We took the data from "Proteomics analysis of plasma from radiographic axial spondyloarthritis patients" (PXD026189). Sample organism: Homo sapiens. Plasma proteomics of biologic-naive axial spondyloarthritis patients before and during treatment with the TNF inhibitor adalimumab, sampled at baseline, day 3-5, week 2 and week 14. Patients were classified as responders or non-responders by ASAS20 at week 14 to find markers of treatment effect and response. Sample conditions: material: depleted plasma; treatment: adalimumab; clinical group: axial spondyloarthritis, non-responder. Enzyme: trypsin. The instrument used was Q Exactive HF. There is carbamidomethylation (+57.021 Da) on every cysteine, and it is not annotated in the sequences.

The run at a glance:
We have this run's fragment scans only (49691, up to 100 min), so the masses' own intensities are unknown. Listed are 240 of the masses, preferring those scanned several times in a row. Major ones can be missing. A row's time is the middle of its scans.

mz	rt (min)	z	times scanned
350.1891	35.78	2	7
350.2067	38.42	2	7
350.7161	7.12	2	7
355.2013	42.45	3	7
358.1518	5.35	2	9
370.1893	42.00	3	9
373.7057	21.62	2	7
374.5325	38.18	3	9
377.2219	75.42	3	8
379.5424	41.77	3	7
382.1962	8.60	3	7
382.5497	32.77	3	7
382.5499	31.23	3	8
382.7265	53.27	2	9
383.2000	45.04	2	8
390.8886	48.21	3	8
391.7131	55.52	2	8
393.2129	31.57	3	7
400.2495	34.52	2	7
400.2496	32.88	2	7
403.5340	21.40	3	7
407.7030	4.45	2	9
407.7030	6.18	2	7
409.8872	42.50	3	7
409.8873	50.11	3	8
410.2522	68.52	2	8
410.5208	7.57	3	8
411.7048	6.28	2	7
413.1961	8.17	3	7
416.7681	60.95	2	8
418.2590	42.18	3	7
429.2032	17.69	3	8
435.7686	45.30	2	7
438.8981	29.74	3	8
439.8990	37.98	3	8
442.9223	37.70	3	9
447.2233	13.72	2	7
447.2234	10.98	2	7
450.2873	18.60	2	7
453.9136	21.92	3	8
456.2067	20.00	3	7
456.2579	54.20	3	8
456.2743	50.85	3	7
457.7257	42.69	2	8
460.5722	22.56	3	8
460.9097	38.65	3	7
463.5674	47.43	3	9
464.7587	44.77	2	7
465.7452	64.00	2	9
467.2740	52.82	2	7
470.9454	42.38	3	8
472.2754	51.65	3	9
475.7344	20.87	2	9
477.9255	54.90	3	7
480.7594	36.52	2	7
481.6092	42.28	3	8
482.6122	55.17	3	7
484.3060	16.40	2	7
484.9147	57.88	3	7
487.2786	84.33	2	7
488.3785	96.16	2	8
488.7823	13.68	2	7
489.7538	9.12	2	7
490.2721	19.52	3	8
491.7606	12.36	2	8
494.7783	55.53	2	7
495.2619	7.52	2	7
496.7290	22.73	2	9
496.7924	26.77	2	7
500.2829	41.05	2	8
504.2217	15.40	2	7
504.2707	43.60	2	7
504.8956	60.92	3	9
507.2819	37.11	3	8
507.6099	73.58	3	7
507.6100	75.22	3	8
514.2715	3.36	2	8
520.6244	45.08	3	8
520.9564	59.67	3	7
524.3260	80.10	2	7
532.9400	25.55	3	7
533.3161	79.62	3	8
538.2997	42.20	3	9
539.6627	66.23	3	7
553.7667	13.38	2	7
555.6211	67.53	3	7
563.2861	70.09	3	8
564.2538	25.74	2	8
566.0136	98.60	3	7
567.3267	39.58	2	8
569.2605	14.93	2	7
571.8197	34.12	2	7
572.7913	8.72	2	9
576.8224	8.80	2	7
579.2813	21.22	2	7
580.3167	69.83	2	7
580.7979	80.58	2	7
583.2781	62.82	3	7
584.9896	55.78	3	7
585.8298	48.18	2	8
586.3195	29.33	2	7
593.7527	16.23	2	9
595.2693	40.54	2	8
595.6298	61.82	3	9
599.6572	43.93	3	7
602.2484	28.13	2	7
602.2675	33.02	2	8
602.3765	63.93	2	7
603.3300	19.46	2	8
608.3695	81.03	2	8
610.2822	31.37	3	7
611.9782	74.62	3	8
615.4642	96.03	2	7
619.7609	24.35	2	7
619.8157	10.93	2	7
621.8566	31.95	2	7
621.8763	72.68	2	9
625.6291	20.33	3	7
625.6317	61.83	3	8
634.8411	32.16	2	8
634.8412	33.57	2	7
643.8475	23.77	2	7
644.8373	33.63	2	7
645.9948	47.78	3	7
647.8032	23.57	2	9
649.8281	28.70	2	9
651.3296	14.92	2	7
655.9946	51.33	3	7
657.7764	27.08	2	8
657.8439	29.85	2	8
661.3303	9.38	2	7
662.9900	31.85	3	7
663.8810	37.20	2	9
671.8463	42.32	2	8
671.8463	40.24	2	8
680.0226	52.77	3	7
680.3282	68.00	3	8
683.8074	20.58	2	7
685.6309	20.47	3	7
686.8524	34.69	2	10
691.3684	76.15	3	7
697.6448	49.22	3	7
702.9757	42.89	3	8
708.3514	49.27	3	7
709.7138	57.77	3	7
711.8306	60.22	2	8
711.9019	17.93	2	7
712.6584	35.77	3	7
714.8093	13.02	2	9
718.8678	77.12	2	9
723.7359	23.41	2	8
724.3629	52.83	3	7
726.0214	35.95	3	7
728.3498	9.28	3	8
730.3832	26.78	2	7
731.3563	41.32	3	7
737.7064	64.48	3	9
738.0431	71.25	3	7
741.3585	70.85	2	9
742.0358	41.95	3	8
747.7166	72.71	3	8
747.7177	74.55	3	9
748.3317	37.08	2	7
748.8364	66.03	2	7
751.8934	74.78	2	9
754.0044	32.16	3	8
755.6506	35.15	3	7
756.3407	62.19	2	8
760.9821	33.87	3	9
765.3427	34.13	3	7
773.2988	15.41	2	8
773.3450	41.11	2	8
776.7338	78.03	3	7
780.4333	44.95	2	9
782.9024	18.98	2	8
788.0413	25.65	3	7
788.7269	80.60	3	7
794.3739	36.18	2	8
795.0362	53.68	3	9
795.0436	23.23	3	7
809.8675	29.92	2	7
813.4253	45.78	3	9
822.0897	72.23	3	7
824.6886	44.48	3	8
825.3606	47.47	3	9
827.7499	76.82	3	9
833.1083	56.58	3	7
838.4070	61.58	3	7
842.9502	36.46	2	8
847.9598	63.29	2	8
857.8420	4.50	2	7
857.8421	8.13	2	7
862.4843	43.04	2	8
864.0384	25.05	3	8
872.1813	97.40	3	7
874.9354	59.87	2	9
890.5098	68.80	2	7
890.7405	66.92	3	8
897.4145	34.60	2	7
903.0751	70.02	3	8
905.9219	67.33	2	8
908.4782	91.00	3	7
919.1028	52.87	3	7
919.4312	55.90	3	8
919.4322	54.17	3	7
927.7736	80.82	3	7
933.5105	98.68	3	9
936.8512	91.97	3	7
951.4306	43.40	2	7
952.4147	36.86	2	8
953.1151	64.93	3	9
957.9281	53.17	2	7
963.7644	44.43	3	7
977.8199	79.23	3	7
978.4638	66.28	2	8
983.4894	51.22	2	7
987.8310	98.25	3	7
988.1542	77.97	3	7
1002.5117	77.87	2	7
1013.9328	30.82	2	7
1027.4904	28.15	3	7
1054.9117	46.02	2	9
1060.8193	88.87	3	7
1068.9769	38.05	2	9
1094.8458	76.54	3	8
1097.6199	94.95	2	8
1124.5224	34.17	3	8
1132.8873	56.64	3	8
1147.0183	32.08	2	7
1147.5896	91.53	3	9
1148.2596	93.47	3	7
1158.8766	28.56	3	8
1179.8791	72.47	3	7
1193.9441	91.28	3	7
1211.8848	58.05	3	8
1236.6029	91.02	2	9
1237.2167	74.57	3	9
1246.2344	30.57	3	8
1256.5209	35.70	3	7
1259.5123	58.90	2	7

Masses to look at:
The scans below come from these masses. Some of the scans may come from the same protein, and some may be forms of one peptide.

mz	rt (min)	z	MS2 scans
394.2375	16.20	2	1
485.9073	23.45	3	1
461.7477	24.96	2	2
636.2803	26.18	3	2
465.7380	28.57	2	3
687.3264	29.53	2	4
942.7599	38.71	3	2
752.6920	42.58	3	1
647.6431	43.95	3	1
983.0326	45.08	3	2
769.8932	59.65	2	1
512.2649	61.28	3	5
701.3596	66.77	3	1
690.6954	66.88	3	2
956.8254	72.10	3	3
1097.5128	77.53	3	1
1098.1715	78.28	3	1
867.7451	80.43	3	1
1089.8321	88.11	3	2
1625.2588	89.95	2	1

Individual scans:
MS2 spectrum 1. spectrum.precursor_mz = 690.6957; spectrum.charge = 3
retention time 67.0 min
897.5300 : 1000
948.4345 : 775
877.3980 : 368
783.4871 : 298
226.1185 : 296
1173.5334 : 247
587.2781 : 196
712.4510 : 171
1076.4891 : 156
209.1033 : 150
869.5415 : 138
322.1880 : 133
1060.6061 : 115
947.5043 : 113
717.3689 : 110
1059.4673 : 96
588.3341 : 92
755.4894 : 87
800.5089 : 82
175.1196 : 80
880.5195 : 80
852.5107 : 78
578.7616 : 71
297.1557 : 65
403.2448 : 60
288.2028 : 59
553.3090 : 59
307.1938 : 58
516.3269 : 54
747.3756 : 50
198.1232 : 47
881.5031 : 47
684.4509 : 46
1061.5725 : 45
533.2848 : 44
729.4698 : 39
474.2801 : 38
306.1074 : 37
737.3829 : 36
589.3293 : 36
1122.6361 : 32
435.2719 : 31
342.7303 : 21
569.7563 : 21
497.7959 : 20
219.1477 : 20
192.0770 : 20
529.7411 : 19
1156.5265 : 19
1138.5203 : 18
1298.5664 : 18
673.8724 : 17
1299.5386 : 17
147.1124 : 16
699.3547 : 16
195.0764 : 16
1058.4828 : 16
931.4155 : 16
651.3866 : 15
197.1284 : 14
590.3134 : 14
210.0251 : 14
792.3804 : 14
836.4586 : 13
Hits:
- FVRLPVANPQACENWLR (confident)
From: Complement C1r subcomponent (C1R, P00736)
Annotated peaks:
175.1196,y1 +R
288.2028,y2 +L
474.2801,y3 +W
717.3689,y5 +EN
877.3980,y6 +C
948.4345,y7 +A
1076.4891,y8 +Q
1173.5334,y9 +P
587.2781,y9 2+
403.2448,b3 +FVR
516.3269,b4 +L
307.1938,b5 2+ +P
712.4510,b6 +V
783.4871,b7 +A
897.5300,b8 +N
497.7959,b9 2+ +P
1122.6361,b10 +Q
699.3547,y5-H2O
931.4155,y7-NH3
1058.4828,y8-H2O
1059.4673,y8-NH3
529.7411,y8-H2O 2+
1156.5265,y9-NH3
578.7616,y9-NH3 2+
553.3090,b10-NH3 2+
219.1477,a2
684.4509,a6
755.4894,a7
197.1284,int(PV)
198.1232,int(PQ-CO)
226.1185,int(PQ)
297.1557,int(PQA)

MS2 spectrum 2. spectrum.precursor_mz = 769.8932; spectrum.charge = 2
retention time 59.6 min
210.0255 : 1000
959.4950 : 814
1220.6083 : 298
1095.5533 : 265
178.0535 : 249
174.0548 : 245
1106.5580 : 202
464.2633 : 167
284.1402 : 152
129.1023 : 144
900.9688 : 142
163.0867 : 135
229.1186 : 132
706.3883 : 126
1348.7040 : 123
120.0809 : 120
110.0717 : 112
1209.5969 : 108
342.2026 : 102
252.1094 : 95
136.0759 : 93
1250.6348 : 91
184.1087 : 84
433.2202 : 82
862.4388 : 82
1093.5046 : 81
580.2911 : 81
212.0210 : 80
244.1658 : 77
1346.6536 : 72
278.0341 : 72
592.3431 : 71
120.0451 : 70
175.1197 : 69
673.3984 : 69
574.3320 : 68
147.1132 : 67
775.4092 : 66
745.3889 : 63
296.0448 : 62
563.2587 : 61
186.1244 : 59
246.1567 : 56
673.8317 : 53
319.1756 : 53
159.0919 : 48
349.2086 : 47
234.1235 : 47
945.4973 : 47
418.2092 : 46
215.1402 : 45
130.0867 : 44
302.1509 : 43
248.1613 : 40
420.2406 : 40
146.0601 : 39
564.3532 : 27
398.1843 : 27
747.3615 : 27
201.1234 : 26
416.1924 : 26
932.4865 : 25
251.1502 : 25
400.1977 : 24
Hits:
- W[+3.9949]KNFPSPVDAAFR (fairly confident)
From: Hemopexin (HPX, P02790)
Annotated peaks:
175.1197,y1 +R
464.2633,y4 +AAF
775.4092,y7 +PVD
862.4388,y8 +S
959.4950,y9 +P
1106.5580,y10 +F
1220.6083,y11 +N
1348.7040,y12 +K
319.1756,b2 +W[+3.9949]K
433.2202,b3 +N
580.2911,b4 +F
302.1509,b2-NH3
416.1924,b3-NH3
563.2587,b4-NH3
1346.6536,b12-H2O
673.8317,b12-H2O 2+
163.0867,a1
120.0809,imm. F
159.0919,imm. W

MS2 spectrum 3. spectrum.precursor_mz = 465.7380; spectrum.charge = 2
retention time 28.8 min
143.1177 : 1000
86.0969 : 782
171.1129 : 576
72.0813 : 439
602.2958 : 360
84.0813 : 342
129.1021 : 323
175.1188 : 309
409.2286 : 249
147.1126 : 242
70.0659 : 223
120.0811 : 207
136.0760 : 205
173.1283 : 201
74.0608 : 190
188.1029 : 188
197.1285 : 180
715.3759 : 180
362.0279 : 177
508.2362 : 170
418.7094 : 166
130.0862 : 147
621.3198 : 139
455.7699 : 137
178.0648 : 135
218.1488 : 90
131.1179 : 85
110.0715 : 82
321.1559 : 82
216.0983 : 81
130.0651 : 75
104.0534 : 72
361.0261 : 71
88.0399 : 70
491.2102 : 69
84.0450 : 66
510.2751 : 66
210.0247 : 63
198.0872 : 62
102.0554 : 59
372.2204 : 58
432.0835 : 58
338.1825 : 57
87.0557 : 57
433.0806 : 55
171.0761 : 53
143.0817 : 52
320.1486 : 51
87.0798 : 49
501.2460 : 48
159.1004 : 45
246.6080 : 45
Hits:
- NTLTYYR (confident)
From: Complement component C9 (C9, P02748)
Annotated peaks:
175.1188,y1 +R
338.1825,y2 +Y
501.2460,y3 +Y
602.2958,y4 +T
715.3759,y5 +L
216.0983,b2 +NT
321.1559,y2-NH3
198.0872,b2-H2O
87.0557,a1
188.1029,a2
74.0608,imm. T
86.0969,imm. L/I
136.0760,imm. Y

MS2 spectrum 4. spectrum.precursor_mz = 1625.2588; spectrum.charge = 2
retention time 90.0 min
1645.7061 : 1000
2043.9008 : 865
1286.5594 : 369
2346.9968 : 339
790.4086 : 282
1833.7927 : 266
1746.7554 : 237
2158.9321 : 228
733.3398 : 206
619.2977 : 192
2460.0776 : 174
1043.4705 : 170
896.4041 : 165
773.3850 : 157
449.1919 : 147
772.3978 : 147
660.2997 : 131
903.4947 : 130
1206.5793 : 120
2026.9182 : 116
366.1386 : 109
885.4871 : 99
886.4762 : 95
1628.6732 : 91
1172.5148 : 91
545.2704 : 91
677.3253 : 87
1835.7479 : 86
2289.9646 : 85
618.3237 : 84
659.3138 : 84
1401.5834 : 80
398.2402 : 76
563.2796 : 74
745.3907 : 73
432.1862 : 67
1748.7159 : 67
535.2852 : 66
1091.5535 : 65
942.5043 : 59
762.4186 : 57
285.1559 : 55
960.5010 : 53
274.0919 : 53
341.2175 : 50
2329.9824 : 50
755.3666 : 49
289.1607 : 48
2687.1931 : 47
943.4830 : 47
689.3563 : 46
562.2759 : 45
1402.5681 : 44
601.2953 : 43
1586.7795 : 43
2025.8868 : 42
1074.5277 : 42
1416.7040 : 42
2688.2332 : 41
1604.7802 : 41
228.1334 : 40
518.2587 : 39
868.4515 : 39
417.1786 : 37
Hits:
- TAGYGINILGMDPLSTPFDNEFYNGLCNR (confident)
From: Complement component C9 (C9, P02748)
Annotated peaks:
289.1607,y2 +NR
449.1919,y3 +C
562.2759,y4 +L
619.2977,y5 +G
733.3398,y6 +N
896.4041,y7 +Y
1043.4705,y8 +F
1172.5148,y9 +E
1286.5594,y10 +N
1401.5834,y11 +D
1645.7061,y13 +PF
1746.7554,y14 +T
1833.7927,y15 +S
2043.9008,y17 +PL
2158.9321,y18 +D
2289.9646,y19 +M
2346.9968,y20 +G
2460.0776,y21 +L
2687.1931,y23 +NI
563.2796,b6
677.3253,b7 +N
790.4086,b8 +I
903.4947,b9 +L
960.5010,b10 +G
1091.5535,b11 +M
1206.5793,b12 +D
1416.7040,b14 +PL
1604.7802,b16 +ST
2688.2332,b25
1628.6732,y13-NH3
2025.8868,y17-H2O
2026.9182,y17-NH3
2329.9824,y20-NH3
432.1862,b5-H2O
545.2704,b6-H2O
659.3138,b7-H2O
660.2997,b7-NH3
772.3978,b8-H2O
773.3850,b8-NH3
885.4871,b9-H2O
886.4762,b9-NH3
942.5043,b10-H2O
943.4830,b10-NH3
1074.5277,b11-NH3
1586.7795,b16-H2O
535.2852,a6
762.4186,a8
228.1334,int(IN)
285.1559,int(GIN)
341.2175,int(INI)
398.2402,int(GINI)
417.1786,int(LGMD)

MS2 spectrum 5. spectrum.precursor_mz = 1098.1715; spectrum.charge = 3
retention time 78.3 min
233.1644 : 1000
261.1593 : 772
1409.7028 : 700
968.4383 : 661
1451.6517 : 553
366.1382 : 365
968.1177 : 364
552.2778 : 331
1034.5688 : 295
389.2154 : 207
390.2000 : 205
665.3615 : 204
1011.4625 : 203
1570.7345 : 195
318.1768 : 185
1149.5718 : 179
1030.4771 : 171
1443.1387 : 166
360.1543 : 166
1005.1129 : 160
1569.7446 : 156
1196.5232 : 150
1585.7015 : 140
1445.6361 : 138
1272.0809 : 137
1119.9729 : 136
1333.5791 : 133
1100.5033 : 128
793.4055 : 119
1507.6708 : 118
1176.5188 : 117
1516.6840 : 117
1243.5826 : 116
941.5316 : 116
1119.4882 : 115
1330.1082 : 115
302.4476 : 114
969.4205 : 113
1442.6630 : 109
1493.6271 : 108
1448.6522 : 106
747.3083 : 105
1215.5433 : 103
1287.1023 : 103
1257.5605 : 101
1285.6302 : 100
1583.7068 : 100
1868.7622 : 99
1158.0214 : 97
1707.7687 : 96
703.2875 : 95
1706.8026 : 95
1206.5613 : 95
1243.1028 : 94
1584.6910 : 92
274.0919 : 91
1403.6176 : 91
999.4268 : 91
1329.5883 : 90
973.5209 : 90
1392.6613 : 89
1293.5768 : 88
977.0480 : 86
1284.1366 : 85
Hits:
- FLEPFDIDDHQ[+0.9840]QVHCPYDQLQIYANGK picked at isotope +1 (tentative)
- FLEPFDIDDHQQ[+0.9840]VHCPYDQLQIYANGK picked at isotope +1 (doubtful)
From: Complement C1r subcomponent (C1R, P00736)
Annotated peaks for the first candidate:
318.1768,y3 +NGK
389.2154,y4 +A
552.2778,y5 +Y
665.3615,y6 +I
793.4055,y7 +Q
1034.5688,y9 +QL
1149.5718,y10 +D
1409.7028,y12 +PY
1569.7446,y13 +C
1706.8026,y14 +H
1100.5033,y18 2+
1158.0214,y19 2+ +D
1215.5433,y20 2+ +D
1272.0809,y21 2+ +I
1329.5883,y22 2+ +D
1451.6517,y24 2+ +PF
261.1593,b2 +FL
390.2000,b3 +E
1585.7015,b13
1392.6613,y12-NH3
1206.5613,y20-H2O 2+
1442.6630,y24-H2O 2+
1507.6708,y25-NH3 2+
1443.1387,b23-H2O 2+
233.1644,a2
360.1543,int(PFD)
703.2875,int(PFDIDD)
1570.7345,y13 M+1

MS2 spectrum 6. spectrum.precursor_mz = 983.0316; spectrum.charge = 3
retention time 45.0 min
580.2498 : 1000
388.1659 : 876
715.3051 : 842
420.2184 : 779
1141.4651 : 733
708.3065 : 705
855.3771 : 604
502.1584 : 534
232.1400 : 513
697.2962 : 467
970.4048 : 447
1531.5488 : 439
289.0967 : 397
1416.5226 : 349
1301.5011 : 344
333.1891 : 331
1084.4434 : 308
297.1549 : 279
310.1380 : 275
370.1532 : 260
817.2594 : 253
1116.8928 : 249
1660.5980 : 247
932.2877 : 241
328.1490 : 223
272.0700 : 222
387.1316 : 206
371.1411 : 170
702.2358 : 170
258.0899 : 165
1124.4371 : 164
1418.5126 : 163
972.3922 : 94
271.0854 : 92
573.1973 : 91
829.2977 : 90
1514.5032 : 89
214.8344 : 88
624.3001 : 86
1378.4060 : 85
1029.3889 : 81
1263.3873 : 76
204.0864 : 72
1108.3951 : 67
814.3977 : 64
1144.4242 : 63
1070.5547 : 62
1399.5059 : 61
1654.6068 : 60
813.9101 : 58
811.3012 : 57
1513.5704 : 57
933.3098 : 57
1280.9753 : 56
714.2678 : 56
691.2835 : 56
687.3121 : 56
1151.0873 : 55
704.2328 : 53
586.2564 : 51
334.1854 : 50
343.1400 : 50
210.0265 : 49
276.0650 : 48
Hits:
- QCVPTEPCEDAEDDCGNDFQCSTGR (confident)
From: Complement component C9 (C9, P02748)
Annotated peaks:
232.1400,y2 +GR
333.1891,y3 +T
420.2184,y4 +S
580.2498,y5 +C
708.3065,y6 +Q
855.3771,y7 +F
970.4048,y8 +D
1084.4434,y9 +N
1141.4651,y10 +G
1301.5011,y11 +C
1660.5980,y14 +EDD
1116.8928,y19 2+
289.0967,b2 +QC
388.1659,b3 +V
586.2564,b5 +PT
715.3051,b6 +E
972.3922,b8 +PC
1416.5226,b12
1531.5488,b13 +D
691.2835,y6-NH3
1124.4371,y10-NH3
1514.5032,y13-NH3
1108.3951,y19-NH3 2+
271.0854,b2-H2O
272.0700,b2-NH3
370.1532,b3-H2O
371.1411,b3-NH3
697.2962,b6-H2O
1399.5059,b12-NH3
1513.5704,b13-H2O
687.3121,a6
258.0899,int(PC)
276.0650,int(DC)
310.1380,int(PTE-H2O)
328.1490,int(PTE)
387.1316,int(EPC)
502.1584,int(PCED)
573.1973,int(PCEDA)
702.2358,int(PCEDAE)

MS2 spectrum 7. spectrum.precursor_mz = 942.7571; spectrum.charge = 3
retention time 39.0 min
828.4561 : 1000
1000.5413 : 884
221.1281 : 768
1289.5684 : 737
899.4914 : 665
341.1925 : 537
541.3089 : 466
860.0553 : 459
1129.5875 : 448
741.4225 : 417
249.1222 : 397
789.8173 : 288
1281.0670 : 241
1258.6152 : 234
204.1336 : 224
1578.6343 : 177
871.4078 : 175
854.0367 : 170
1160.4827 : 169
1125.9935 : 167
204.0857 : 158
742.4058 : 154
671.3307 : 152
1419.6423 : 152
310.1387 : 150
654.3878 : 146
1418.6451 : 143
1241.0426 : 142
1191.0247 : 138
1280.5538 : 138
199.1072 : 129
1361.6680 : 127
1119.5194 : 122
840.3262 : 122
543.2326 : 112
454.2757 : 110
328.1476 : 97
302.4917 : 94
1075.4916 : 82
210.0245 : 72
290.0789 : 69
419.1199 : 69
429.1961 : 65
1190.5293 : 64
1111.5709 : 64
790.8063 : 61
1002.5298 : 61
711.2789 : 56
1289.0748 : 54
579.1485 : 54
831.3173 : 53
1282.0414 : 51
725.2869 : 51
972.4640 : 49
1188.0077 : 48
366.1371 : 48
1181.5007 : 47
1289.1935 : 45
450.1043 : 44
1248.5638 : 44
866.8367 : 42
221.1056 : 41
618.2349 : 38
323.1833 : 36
Hits:
- FTPTETNKAEQ[+0.9840]CCEETASSISLHGK (fairly confident)
From: Complement component C9 (C9, P02748)
Annotated peaks:
204.1336,y2 +GK
341.1925,y3 +H
454.2757,y4 +L
541.3089,y5 +S
654.3878,y6 +I
741.4225,y7 +S
828.4561,y8 +S
899.4914,y9 +A
1000.5413,y10 +T
1129.5875,y11 +E
1258.6152,y12 +E
1418.6451,y13 +C
1075.4916,y19 2+
1125.9935,y20 2+ +T
1190.5293,y21 2+ +E
1241.0426,y22 2+ +T
1289.5684,y23 2+ +P
249.1222,b2 +FT
1119.5194,b10
1248.5638,b11 +Q[+0.9840]
323.1833,y3-H2O
1111.5709,y11-H2O
1181.5007,y21-H2O 2+
1280.5538,y23-H2O 2+
1281.0670,y23-NH3 2+
972.4640,b9-H2O
840.3262,b14-H2O 2+
221.1281,a2
199.1072,int(TP)
290.0789,int(Q[+0.9840]C)
310.1387,int(PTE-H2O)
328.1476,int(PTE)
419.1199,int(EQ[+0.9840]C)
429.1961,int(TPTE)
579.1485,int(EQ[+0.9840]CC)
671.3307,int(PTETNK)
1191.0247,y21 2+ M+1
1419.6423,y13 M+1

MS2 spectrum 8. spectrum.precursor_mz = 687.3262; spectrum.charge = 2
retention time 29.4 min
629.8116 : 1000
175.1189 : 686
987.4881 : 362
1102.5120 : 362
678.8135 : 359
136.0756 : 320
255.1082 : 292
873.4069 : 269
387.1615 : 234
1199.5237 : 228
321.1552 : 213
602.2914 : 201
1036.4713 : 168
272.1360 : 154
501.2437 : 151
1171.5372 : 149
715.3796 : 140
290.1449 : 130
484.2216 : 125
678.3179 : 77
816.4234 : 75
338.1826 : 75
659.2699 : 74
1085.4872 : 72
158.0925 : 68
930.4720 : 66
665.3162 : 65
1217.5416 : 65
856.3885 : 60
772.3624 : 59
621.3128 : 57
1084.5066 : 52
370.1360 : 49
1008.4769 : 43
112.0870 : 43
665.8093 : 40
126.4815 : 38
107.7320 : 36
Compared with scan 3, this peptide measures about 443.18 Da heavier. Recurring here: scan 3's y1, y2, y3, y4 and y5. Moved by the same mass: scan 3's b2 to 659.2699 (b6 here).
Hits:
- DRDGNTLTYYR (confident)
From: Complement component C9 (C9, P02748)
Annotated peaks:
175.1189,y1 +R
338.1826,y2 +Y
501.2437,y3 +Y
602.2914,y4 +T
715.3796,y5 +L
816.4234,y6 +T
930.4720,y7 +N
987.4881,y8 +G
1102.5120,y9 +D
629.8116,y10 2+ +R
272.1360,b2 +DR
387.1615,b3 +D
659.2699,b6 +GNT
772.3624,b7 +L
873.4069,b8 +T
1036.4713,b9 +Y
1199.5237,b10 +Y
158.0925,y1-NH3
321.1552,y2-NH3
484.2216,y3-NH3
1084.5066,y9-H2O
1085.4872,y9-NH3
255.1082,b2-NH3
370.1360,b3-NH3
856.3885,b8-NH3
1008.4769,a9
1171.5372,a10
678.3179,precursor-H2O 2+
678.8135,precursor-NH3 2+
112.0870,imm. R-NH3
136.0756,imm. Y

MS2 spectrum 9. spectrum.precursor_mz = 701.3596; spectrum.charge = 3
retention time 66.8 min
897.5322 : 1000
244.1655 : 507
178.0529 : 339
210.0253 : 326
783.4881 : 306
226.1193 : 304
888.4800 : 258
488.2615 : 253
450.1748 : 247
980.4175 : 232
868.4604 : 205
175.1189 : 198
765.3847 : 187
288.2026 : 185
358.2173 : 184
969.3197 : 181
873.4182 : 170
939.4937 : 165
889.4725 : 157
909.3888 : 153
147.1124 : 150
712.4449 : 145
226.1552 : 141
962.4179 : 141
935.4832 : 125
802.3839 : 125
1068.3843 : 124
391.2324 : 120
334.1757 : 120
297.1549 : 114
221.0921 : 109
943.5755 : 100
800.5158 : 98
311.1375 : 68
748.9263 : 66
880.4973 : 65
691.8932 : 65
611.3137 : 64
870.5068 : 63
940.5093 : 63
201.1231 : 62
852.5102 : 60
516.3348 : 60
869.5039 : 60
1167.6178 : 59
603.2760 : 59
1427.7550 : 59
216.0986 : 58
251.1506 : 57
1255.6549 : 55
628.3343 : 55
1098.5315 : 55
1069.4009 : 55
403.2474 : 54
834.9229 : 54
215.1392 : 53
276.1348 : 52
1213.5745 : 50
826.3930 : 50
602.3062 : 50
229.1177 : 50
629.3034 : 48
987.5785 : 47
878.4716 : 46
Against scan 1, the neutral mass is about 31.99 Da heavier. Shared peaks include that scan's b3, b4, b6, b7, b8, y1 and y2. Shifted by that mass, divided by the ion's charge: that scan's y6 to 909.3888, y7 to 980.4175, y9 2+ to 603.2760.
Hits:
- FVRLPVANPQACENW[+31.9898]LR (fairly confident)
From: Complement C1r subcomponent (C1R, P00736)
Annotated peaks:
175.1189,y1 +R
288.2026,y2 +L
909.3888,y6
980.4175,y7 +A
603.2760,y9 2+ +PQ
403.2474,b3 +FVR
516.3348,b4 +L
712.4449,b6 +PV
783.4881,b7 +A
897.5322,b8 +N
488.2615,y3-H2O
602.3062,y4-H2O
962.4179,y7-H2O
880.4973,b8-NH3
297.1549,int(PQA)

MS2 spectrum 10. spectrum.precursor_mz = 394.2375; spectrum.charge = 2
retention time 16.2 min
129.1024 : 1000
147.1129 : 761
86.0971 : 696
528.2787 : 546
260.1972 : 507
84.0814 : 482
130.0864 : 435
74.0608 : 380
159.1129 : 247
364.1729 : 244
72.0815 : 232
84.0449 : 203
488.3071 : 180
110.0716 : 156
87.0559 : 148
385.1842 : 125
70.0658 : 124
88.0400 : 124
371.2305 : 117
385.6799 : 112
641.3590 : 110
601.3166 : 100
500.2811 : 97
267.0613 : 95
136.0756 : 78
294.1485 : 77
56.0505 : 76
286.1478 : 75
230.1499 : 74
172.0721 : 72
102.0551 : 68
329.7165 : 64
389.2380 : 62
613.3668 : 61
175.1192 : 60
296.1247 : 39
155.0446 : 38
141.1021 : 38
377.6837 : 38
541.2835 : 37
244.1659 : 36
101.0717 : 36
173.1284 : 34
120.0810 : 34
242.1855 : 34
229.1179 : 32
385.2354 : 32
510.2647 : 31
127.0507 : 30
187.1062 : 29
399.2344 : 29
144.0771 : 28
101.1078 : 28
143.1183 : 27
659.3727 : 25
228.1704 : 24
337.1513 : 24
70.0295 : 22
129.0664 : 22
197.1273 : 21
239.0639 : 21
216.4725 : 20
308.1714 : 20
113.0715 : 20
Hits:
- KNGVEIK (fairly confident)
From: Titin (TTN, Q8WZ42)
Annotated peaks:
147.1129,y1 +K
260.1972,y2 +I
389.2380,y3 +E
488.3071,y4 +V
659.3727,y6 +NG
399.2344,b4
528.2787,b5 +E
641.3590,b6 +I
129.1024,y1-H2O
130.0864,y1-NH3
242.1855,y2-H2O
371.2305,y3-H2O
510.2647,b5-H2O
101.1078,a1
500.2811,a5
613.3668,a6
385.2354,precursor-H2O 2+
144.0771,int(NG-CO)
172.0721,int(NG)
229.1179,int(VE)
72.0815,imm. V
84.0449,imm. E-H2O
84.0814,imm. K-NH3
86.0971,imm. L/I
87.0559,imm. N
102.0551,imm. E

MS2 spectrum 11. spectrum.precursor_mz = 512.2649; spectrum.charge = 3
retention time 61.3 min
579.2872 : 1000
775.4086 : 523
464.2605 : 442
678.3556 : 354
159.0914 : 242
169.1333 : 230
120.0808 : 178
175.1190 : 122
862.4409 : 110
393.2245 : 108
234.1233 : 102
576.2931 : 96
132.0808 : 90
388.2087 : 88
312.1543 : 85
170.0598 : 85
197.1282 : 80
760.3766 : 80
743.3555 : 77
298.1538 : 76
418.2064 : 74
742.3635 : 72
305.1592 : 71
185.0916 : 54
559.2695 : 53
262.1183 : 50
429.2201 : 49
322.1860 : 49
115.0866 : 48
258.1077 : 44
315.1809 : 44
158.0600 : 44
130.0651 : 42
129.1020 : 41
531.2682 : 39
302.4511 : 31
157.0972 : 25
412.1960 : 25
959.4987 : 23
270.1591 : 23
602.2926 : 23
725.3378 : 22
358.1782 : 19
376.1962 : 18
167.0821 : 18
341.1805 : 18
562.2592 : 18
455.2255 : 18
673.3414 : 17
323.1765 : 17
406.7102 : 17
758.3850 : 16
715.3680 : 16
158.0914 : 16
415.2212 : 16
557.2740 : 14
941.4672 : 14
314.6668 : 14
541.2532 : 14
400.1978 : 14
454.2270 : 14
Relative to scan 2, this peptide measures about 4.00 Da lighter. The peaks in common include that scan's y1, y4, y7, y8 and y9. Shifted by that mass: scan 2's b2 to 315.1809, b3 to 429.2201, b4 to 576.2931.
Hits:
- WKNFPSPVDAAFR (confident)
From: Hemopexin (HPX, P02790)
Annotated peaks:
175.1190,y1 +R
322.1860,y2 +F
393.2245,y3 +A
464.2605,y4 +A
579.2872,y5 +D
678.3556,y6 +V
775.4086,y7 +P
388.2087,y7 2+
862.4409,y8 +S
959.4987,y9 +P
315.1809,b2 +WK
158.0914,b2 2+
429.2201,b3 +N
576.2931,b4 +F
673.3414,b5 +P
760.3766,b6 +S
305.1592,y2-NH3
376.1962,y3-NH3
562.2592,y5-NH3
758.3850,y7-NH3
602.2926,y11-NH3 2+
298.1538,b2-NH3
412.1960,b3-NH3
559.2695,b4-NH3
742.3635,b6-H2O
743.3555,b6-NH3
157.0972,int(PS-CO)
167.0821,int(PS-H2O)
169.1333,int(PV-CO)
185.0916,int(PS)
197.1282,int(PV)
234.1233,int(NF-CO)
258.1077,int(DAA)
262.1183,int(NF)
312.1543,int(PVD)
454.2270,int(PVDAA)
120.0808,imm. F
159.0914,imm. W

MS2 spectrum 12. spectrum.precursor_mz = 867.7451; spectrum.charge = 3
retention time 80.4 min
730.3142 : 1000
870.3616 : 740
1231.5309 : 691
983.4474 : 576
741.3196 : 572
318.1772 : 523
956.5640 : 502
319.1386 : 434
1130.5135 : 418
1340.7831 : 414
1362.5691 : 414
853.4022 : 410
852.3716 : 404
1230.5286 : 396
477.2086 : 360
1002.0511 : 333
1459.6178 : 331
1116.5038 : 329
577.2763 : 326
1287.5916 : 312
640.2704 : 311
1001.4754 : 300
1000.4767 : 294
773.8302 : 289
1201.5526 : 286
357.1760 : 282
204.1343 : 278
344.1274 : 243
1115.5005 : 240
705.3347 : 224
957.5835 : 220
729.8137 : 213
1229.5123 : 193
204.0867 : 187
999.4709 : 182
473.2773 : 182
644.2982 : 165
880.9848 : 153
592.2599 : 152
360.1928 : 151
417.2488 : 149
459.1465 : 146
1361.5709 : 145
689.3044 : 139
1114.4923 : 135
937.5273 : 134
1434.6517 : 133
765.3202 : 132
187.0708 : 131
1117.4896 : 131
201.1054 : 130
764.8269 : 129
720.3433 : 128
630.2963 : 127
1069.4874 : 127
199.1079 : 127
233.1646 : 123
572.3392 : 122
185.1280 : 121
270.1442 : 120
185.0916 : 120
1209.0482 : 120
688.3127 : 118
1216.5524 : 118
Hits:
- ALPTTYEKGEYFAFLETYGTHY (fairly confident)
From: Complement component C9 (C9, P02748)
Annotated peaks:
319.1386,y2 +HY
477.2086,y4 +GT
640.2704,y5 +Y
741.3196,y6 +T
870.3616,y7 +E
983.4474,y8 +L
1130.5135,y9 +F
1201.5526,y10 +A
1209.0482,y20 2+
185.1280,b2 +AL
592.2599,int(PTTYE)

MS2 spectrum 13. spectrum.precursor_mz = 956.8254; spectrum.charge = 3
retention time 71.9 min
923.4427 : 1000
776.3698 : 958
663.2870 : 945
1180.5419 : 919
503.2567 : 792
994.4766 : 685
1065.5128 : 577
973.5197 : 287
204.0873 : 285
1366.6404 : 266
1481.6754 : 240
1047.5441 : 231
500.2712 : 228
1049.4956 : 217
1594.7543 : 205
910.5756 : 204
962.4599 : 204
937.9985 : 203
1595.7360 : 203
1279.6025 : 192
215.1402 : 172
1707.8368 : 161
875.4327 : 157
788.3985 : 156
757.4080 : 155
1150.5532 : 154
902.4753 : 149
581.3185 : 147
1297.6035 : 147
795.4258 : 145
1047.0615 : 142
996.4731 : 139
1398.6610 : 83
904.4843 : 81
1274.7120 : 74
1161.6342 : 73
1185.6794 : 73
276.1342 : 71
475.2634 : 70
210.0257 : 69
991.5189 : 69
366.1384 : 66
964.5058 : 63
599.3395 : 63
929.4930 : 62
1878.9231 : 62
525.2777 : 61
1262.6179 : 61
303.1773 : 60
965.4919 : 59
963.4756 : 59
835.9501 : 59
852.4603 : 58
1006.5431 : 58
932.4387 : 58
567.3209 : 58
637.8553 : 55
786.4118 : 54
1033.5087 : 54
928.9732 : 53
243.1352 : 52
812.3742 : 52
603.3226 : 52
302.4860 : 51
Hits:
- LEKEVGTPHGIILDSVDAAFICPGSSR (confident)
From: Hemopexin (HPX, P02790)
Annotated peaks:
503.2567,y5
663.2870,y6 +C
776.3698,y7 +I
923.4427,y8 +F
994.4766,y9 +A
1065.5128,y10 +A
1180.5419,y11 +D
1279.6025,y12 +V
1366.6404,y13 +S
1481.6754,y14 +D
1594.7543,y15 +L
1707.8368,y16 +I
243.1352,b2 +LE
500.2712,b4 +KE
599.3395,b5 +V
757.4080,b7 +GT
991.5189,b9 +PH
1161.6342,b11 +GI
581.3185,b11 2+
1274.7120,b12 +I
637.8553,b12 2+
795.4258,b15 2+ +LDS
902.4753,b17 2+ +VD
937.9985,b18 2+ +A
973.5197,b19 2+ +A
1047.0615,b20 2+ +F
835.9501,b16-H2O 2+
929.4930,b18-NH3 2+
964.5058,b19-H2O 2+
215.1402,a2

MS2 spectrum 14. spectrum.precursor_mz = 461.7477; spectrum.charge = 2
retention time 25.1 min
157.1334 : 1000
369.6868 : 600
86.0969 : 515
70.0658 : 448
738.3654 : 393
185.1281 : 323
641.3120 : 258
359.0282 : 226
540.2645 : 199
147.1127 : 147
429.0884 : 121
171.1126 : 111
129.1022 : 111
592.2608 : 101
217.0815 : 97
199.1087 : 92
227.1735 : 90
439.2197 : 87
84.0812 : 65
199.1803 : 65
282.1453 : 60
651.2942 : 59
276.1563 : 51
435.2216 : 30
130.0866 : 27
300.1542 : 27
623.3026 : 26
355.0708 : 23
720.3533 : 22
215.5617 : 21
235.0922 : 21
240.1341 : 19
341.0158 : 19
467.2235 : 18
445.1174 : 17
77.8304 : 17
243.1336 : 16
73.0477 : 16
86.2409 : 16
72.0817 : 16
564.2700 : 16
Hits:
- ALPTTYEK (confident)
From: Complement component C9 (C9, P02748)
Annotated peaks:
147.1127,y1 +K
276.1563,y2 +E
439.2197,y3 +Y
540.2645,y4 +T
641.3120,y5 +T
738.3654,y6 +P
369.6868,y6 2+
185.1281,b2 +AL
129.1022,y1-H2O
130.0866,y1-NH3
623.3026,y5-H2O
720.3533,y6-H2O
157.1334,a2
171.1126,int(PT-CO)
199.1087,int(PT)
282.1453,int(PTT-H2O)
300.1542,int(PTT)
592.2608,int(PTTYE)
70.0658,imm. P
84.0812,imm. K-NH3
86.0969,imm. L/I

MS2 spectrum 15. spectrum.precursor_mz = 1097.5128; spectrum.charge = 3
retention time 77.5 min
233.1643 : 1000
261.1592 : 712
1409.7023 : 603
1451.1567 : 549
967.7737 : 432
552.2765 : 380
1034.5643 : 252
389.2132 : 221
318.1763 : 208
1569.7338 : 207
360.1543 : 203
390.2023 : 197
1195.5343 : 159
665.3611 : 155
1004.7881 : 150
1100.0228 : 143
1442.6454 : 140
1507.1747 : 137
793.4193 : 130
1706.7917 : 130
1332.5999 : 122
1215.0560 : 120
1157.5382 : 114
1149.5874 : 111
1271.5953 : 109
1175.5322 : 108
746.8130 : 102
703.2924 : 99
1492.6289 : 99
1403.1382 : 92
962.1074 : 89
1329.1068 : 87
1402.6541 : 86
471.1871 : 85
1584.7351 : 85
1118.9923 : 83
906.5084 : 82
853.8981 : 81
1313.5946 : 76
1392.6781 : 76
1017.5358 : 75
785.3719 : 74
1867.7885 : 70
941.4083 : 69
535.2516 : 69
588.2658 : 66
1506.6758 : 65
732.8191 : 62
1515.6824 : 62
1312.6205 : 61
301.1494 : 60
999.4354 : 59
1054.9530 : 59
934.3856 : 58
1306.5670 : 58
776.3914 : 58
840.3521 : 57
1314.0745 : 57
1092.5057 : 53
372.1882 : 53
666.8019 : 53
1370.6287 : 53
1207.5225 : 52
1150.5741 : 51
Hits:
- FLEPFDIDDHQQVHCPYDQLQIYANGK (confident)
From: Complement C1r subcomponent (C1R, P00736)
Annotated peaks:
318.1763,y3 +NGK
389.2132,y4 +A
552.2765,y5 +Y
665.3611,y6 +I
793.4193,y7 +Q
906.5084,y8 +L
1034.5643,y9 +Q
1149.5874,y10 +D
1409.7023,y12 +PY
1569.7338,y13 +C
785.3719,y13 2+
1706.7917,y14 +H
853.8981,y14 2+
1100.0228,y18 2+
1157.5382,y19 2+ +D
1215.0560,y20 2+ +D
1271.5953,y21 2+ +I
1329.1068,y22 2+ +D
1402.6541,y23 2+ +F
1451.1567,y24 2+ +P
967.7737,y24 3+
1515.6824,y25 2+ +E
261.1592,b2 +FL
390.2023,b3 +E
1584.7351,b13
941.4083,b15 2+ +HC
1313.5946,b21 2+
301.1494,y3-NH3
535.2516,y5-NH3
776.3914,y7-NH3
1017.5358,y9-NH3
1392.6781,y12-NH3
1506.6758,y25-H2O 2+
1507.1747,y25-NH3 2+
372.1882,b3-H2O
1442.6454,b23-H2O 2+
233.1643,a2
360.1543,int(PFD)
588.2658,int(PFDID)
703.2924,int(PFDIDD)

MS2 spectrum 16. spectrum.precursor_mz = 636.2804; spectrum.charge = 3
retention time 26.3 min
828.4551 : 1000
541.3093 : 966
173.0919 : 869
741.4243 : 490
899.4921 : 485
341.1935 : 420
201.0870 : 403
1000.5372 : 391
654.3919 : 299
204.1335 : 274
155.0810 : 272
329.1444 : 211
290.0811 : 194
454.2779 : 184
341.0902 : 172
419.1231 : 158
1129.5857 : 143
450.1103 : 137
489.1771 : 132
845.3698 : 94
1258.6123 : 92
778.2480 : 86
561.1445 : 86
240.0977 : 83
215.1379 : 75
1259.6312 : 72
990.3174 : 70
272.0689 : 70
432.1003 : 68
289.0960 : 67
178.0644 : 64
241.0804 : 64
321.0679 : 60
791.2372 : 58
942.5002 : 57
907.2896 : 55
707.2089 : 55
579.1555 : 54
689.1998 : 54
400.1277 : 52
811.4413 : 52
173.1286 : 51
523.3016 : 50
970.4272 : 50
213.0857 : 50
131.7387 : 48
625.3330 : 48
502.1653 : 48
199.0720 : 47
Compared with scan 7, the neutral mass is about 919.43 Da lighter. Shared peaks include scan 7's y5, y6, y7, y8, y9, y10, y11 and y12.
Hits:
- AEQCCEETASSISLHGK (confident)
From: Complement component C9 (C9, P02748)
Annotated peaks:
204.1335,y2 +GK
341.1935,y3 +H
454.2779,y4 +L
541.3093,y5 +S
654.3919,y6 +I
741.4243,y7 +S
828.4551,y8 +S
899.4921,y9 +A
1000.5372,y10 +T
1129.5857,y11 +E
1258.6123,y12 +E
201.0870,b2 +AE
329.1444,b3 +Q
489.1771,b4 +C
778.2480,b6 +CE
907.2896,b7 +E
523.3016,y5-H2O
845.3698,y15-NH3 2+
990.3174,b8-H2O
173.0919,a2
272.0689,int(CE-H2O)
289.0960,int(QC)
290.0811,int(CE)
321.0679,int(CC)
419.1231,int(CEE)
432.1003,int(CCE-H2O)
450.1103,int(CCE)
579.1555,int(CCEE)

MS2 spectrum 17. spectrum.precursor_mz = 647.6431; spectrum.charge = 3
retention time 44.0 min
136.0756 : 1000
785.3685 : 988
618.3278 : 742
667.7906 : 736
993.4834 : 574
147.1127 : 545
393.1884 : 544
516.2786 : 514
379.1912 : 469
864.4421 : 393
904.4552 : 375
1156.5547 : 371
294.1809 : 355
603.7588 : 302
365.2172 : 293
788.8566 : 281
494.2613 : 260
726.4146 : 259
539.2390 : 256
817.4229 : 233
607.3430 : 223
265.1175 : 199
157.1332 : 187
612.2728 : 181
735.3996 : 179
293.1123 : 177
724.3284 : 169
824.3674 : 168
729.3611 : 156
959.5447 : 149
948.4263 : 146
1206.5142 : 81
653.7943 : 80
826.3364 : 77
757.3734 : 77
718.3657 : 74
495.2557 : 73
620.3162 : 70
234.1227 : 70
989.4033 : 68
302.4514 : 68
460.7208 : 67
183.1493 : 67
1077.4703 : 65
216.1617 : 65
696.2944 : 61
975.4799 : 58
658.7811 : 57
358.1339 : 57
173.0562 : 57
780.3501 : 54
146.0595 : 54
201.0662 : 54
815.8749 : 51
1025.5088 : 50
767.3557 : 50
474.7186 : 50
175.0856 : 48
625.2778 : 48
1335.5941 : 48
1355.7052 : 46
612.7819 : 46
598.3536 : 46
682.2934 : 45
Hits:
- NFRTEHYEEQIEAFK (confident)
From: Complement component C9 (C9, P02748)
Annotated peaks:
147.1127,y1 +K
294.1809,y2 +F
365.2172,y3 +A
494.2613,y4 +E
607.3430,y5 +I
735.3996,y6 +Q
864.4421,y7 +E
993.4834,y8 +E
1156.5547,y9 +Y
785.3685,b6
393.1884,b6 2+
948.4263,b7 +Y
474.7186,b7 2+
1077.4703,b8 +E
539.2390,b8 2+
1206.5142,b9 +E
603.7588,b9 2+
667.7906,b10 2+ +Q
724.3284,b11 2+ +I
788.8566,b12 2+ +E
824.3674,b13 2+ +A
718.3657,y6-NH3
975.4799,y8-H2O
767.3557,b6-H2O
658.7811,b10-H2O 2+
780.3501,b12-NH3 2+
234.1227,a2
757.3734,a6
265.1175,int(YE-CO)
293.1123,int(YE)
136.0756,imm. Y

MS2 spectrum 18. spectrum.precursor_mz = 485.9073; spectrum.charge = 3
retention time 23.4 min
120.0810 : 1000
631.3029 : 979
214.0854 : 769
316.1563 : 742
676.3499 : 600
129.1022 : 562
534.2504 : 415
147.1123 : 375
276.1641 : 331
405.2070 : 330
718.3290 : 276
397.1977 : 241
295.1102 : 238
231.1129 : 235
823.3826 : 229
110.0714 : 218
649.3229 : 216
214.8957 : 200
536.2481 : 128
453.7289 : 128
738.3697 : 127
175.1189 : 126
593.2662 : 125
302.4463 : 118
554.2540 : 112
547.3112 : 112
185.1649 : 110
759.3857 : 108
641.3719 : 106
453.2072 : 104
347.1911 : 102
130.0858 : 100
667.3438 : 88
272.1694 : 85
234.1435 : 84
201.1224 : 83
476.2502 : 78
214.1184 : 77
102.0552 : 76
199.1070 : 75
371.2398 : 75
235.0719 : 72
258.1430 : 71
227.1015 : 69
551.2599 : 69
Hits:
- ESHVTLASPEETR (confident)
From: Vasorin (VASN, Q6EMK4)
Annotated peaks:
175.1189,y1 +R
276.1641,y2 +T
405.2070,y3 +E
534.2504,y4 +E
631.3029,y5 +P
316.1563,y5 2+
718.3290,y6 +S
453.2072,b4
554.2540,b5 +T
667.3438,b6 +L
738.3697,b7 +A
536.2481,b5-H2O
649.3229,b6-H2O
102.0552,a1
199.1070,int(PE-CO)
201.1224,int(VT)
227.1015,int(PE)
110.0714,imm. H

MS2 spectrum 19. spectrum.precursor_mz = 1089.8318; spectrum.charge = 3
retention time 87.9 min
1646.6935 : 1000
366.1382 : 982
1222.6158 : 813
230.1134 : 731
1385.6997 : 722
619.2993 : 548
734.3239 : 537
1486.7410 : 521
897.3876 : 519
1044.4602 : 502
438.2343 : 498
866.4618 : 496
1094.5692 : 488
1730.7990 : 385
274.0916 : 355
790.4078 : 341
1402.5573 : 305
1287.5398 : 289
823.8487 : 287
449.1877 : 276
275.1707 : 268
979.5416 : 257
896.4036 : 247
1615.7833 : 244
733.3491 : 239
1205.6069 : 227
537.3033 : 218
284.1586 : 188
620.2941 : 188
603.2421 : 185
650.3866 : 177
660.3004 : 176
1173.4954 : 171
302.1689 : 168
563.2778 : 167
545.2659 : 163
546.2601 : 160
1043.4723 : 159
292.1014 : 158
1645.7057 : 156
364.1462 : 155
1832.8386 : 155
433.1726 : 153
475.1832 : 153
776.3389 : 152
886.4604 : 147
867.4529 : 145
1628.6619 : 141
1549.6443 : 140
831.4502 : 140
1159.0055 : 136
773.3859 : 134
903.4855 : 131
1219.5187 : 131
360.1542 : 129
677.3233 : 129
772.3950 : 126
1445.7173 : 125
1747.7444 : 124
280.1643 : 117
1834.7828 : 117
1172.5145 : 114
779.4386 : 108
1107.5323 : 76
Hits:
- TAGYGINILGM[+15.9949]DPLSTPFDNEFYN[+0.9840]GLCNR picked at isotope +1 (fairly confident)
From: Complement component C9 (C9, P02748)
Annotated peaks:
449.1877,y3 +CNR
619.2993,y5 +GL
734.3239,y6 +N[+0.9840]
897.3876,y7 +Y
1044.4602,y8 +F
1173.4954,y9 +E
1287.5398,y10 +N
1402.5573,y11 +D
1549.6443,y12 +F
1646.6935,y13 +P
823.8487,y13 2+
1747.7444,y14 +T
1834.7828,y15 +S
230.1134,b3 +TAG
563.2778,b6 +YGI
677.3233,b7 +N
790.4078,b8 +I
903.4855,b9 +L
1107.5323,b11 +GM[+15.9949]
1628.6619,y13-H2O
545.2659,b6-H2O
660.3004,b7-NH3
772.3950,b8-H2O
773.3859,b8-NH3
886.4604,b9-NH3
284.1586,int(LST-H2O)
302.1689,int(LST)
360.1542,int(PFD)
433.1726,int(LGM[+15.9949]D)
603.2421,int(PFDNE)

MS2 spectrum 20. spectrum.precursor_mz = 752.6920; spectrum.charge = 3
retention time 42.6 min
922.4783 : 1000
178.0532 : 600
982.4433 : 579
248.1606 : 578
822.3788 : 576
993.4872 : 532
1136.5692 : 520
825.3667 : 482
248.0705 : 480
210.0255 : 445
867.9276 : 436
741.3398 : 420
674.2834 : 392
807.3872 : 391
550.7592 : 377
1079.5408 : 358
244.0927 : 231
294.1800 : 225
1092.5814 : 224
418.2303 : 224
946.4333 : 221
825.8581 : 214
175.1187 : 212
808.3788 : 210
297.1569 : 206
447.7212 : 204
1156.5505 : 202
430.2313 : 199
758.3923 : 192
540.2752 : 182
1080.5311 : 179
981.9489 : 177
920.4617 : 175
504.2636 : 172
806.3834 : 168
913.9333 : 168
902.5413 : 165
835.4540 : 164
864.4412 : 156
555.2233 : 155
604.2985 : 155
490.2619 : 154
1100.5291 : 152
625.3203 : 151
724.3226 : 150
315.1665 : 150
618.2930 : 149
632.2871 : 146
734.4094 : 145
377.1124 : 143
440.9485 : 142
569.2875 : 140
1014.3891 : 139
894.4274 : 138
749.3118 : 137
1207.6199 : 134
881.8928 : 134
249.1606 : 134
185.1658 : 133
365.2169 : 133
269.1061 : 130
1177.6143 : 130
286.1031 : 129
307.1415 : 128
Against scan 17, this peptide measures about 315.15 Da heavier. Recurring here: scan 17's y2, y3, y7, y8 and y9. Moved by the same mass, divided by the ion's charge: that scan's b6 to 1100.5291 (b9 here), b6 2+ to 550.7592 (b9 2+ here), b7 2+ to 632.2871 (b10 2+ here), b10 2+ to 825.3667 (b13 2+ here), b11 2+ to 881.8928 (b14 2+ here).
Hits:
- GEKN[+0.9840]FRTEHYEEQIEAFK (fairly confident)
From: Complement component C9 (C9, P02748)
Annotated peaks:
294.1800,y2 +FK
365.2169,y3 +A
864.4412,y7
993.4872,y8 +E
1156.5505,y9 +Y
913.9333,y14 2+
315.1665,b3 +GEK
1100.5291,b9
550.7592,b9 2+
632.2871,b10 2+ +Y
825.3667,b13 2+ +EEQ
881.8928,b14 2+ +I
946.4333,b15 2+ +E
981.9489,b16 2+ +A
297.1569,b3-H2O

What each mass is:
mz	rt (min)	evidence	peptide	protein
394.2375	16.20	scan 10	KNGVEIK	TTN
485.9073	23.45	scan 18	ESHVTLASPEETR	VASN
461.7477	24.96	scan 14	ALPTTYEK	C9
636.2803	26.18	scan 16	AEQCCEETASSISLHGK	C9
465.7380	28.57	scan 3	NTLTYYR	C9
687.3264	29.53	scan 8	DRDGNTLTYYR	C9
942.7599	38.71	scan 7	FTPTETNKAEQ[+0.9840]CCEETASSISLHGK	C9
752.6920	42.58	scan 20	GEKN[+0.9840]FRTEHYEEQIEAFK	C9
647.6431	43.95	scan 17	NFRTEHYEEQIEAFK	C9
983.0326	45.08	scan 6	QCVPTEPCEDAEDDCGNDFQCSTGR	C9
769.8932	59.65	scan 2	W[+3.9949]KNFPSPVDAAFR	HPX
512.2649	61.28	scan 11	WKNFPSPVDAAFR	HPX
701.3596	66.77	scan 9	FVRLPVANPQACENW[+31.9898]LR	C1R
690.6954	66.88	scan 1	FVRLPVANPQACENWLR	C1R
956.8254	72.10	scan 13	LEKEVGTPHGIILDSVDAAFICPGSSR	HPX
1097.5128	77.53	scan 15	FLEPFDIDDHQQVHCPYDQLQIYANGK	C1R
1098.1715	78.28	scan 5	FLEPFDIDDHQ[+0.9840]QVHCPYDQLQIYANGK picked at isotope +1 (uncertain)	C1R
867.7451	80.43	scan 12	ALPTTYEKGEYFAFLETYGTHY	C9
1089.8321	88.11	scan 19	TAGYGINILGM[+15.9949]DPLSTPFDNEFYN[+0.9840]GLCNR picked at isotope +1	C9
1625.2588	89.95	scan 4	TAGYGINILGMDPLSTPFDNEFYNGLCNR	C9

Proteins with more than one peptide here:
- Scans 1, 5, 9 and 15: 2 peptides of Complement C1r subcomponent (C1R, P00736). These scans cover residues 236-262 and 609-625 of its 705 residues.
- Scans 2, 11 and 13: 2 peptides of Hemopexin (HPX, P02790). These scans cover residues 90-102 and 345-371 of its 462 residues.
- Scans 3, 4, 6, 7, 8, 12, 14, 16, 17, 19 and 20: 10 peptides of Complement component C9 (C9, P02748). These scans cover residues 87-111, 155-194, 208-225, 243-267 and 325-346 of its 559 residues.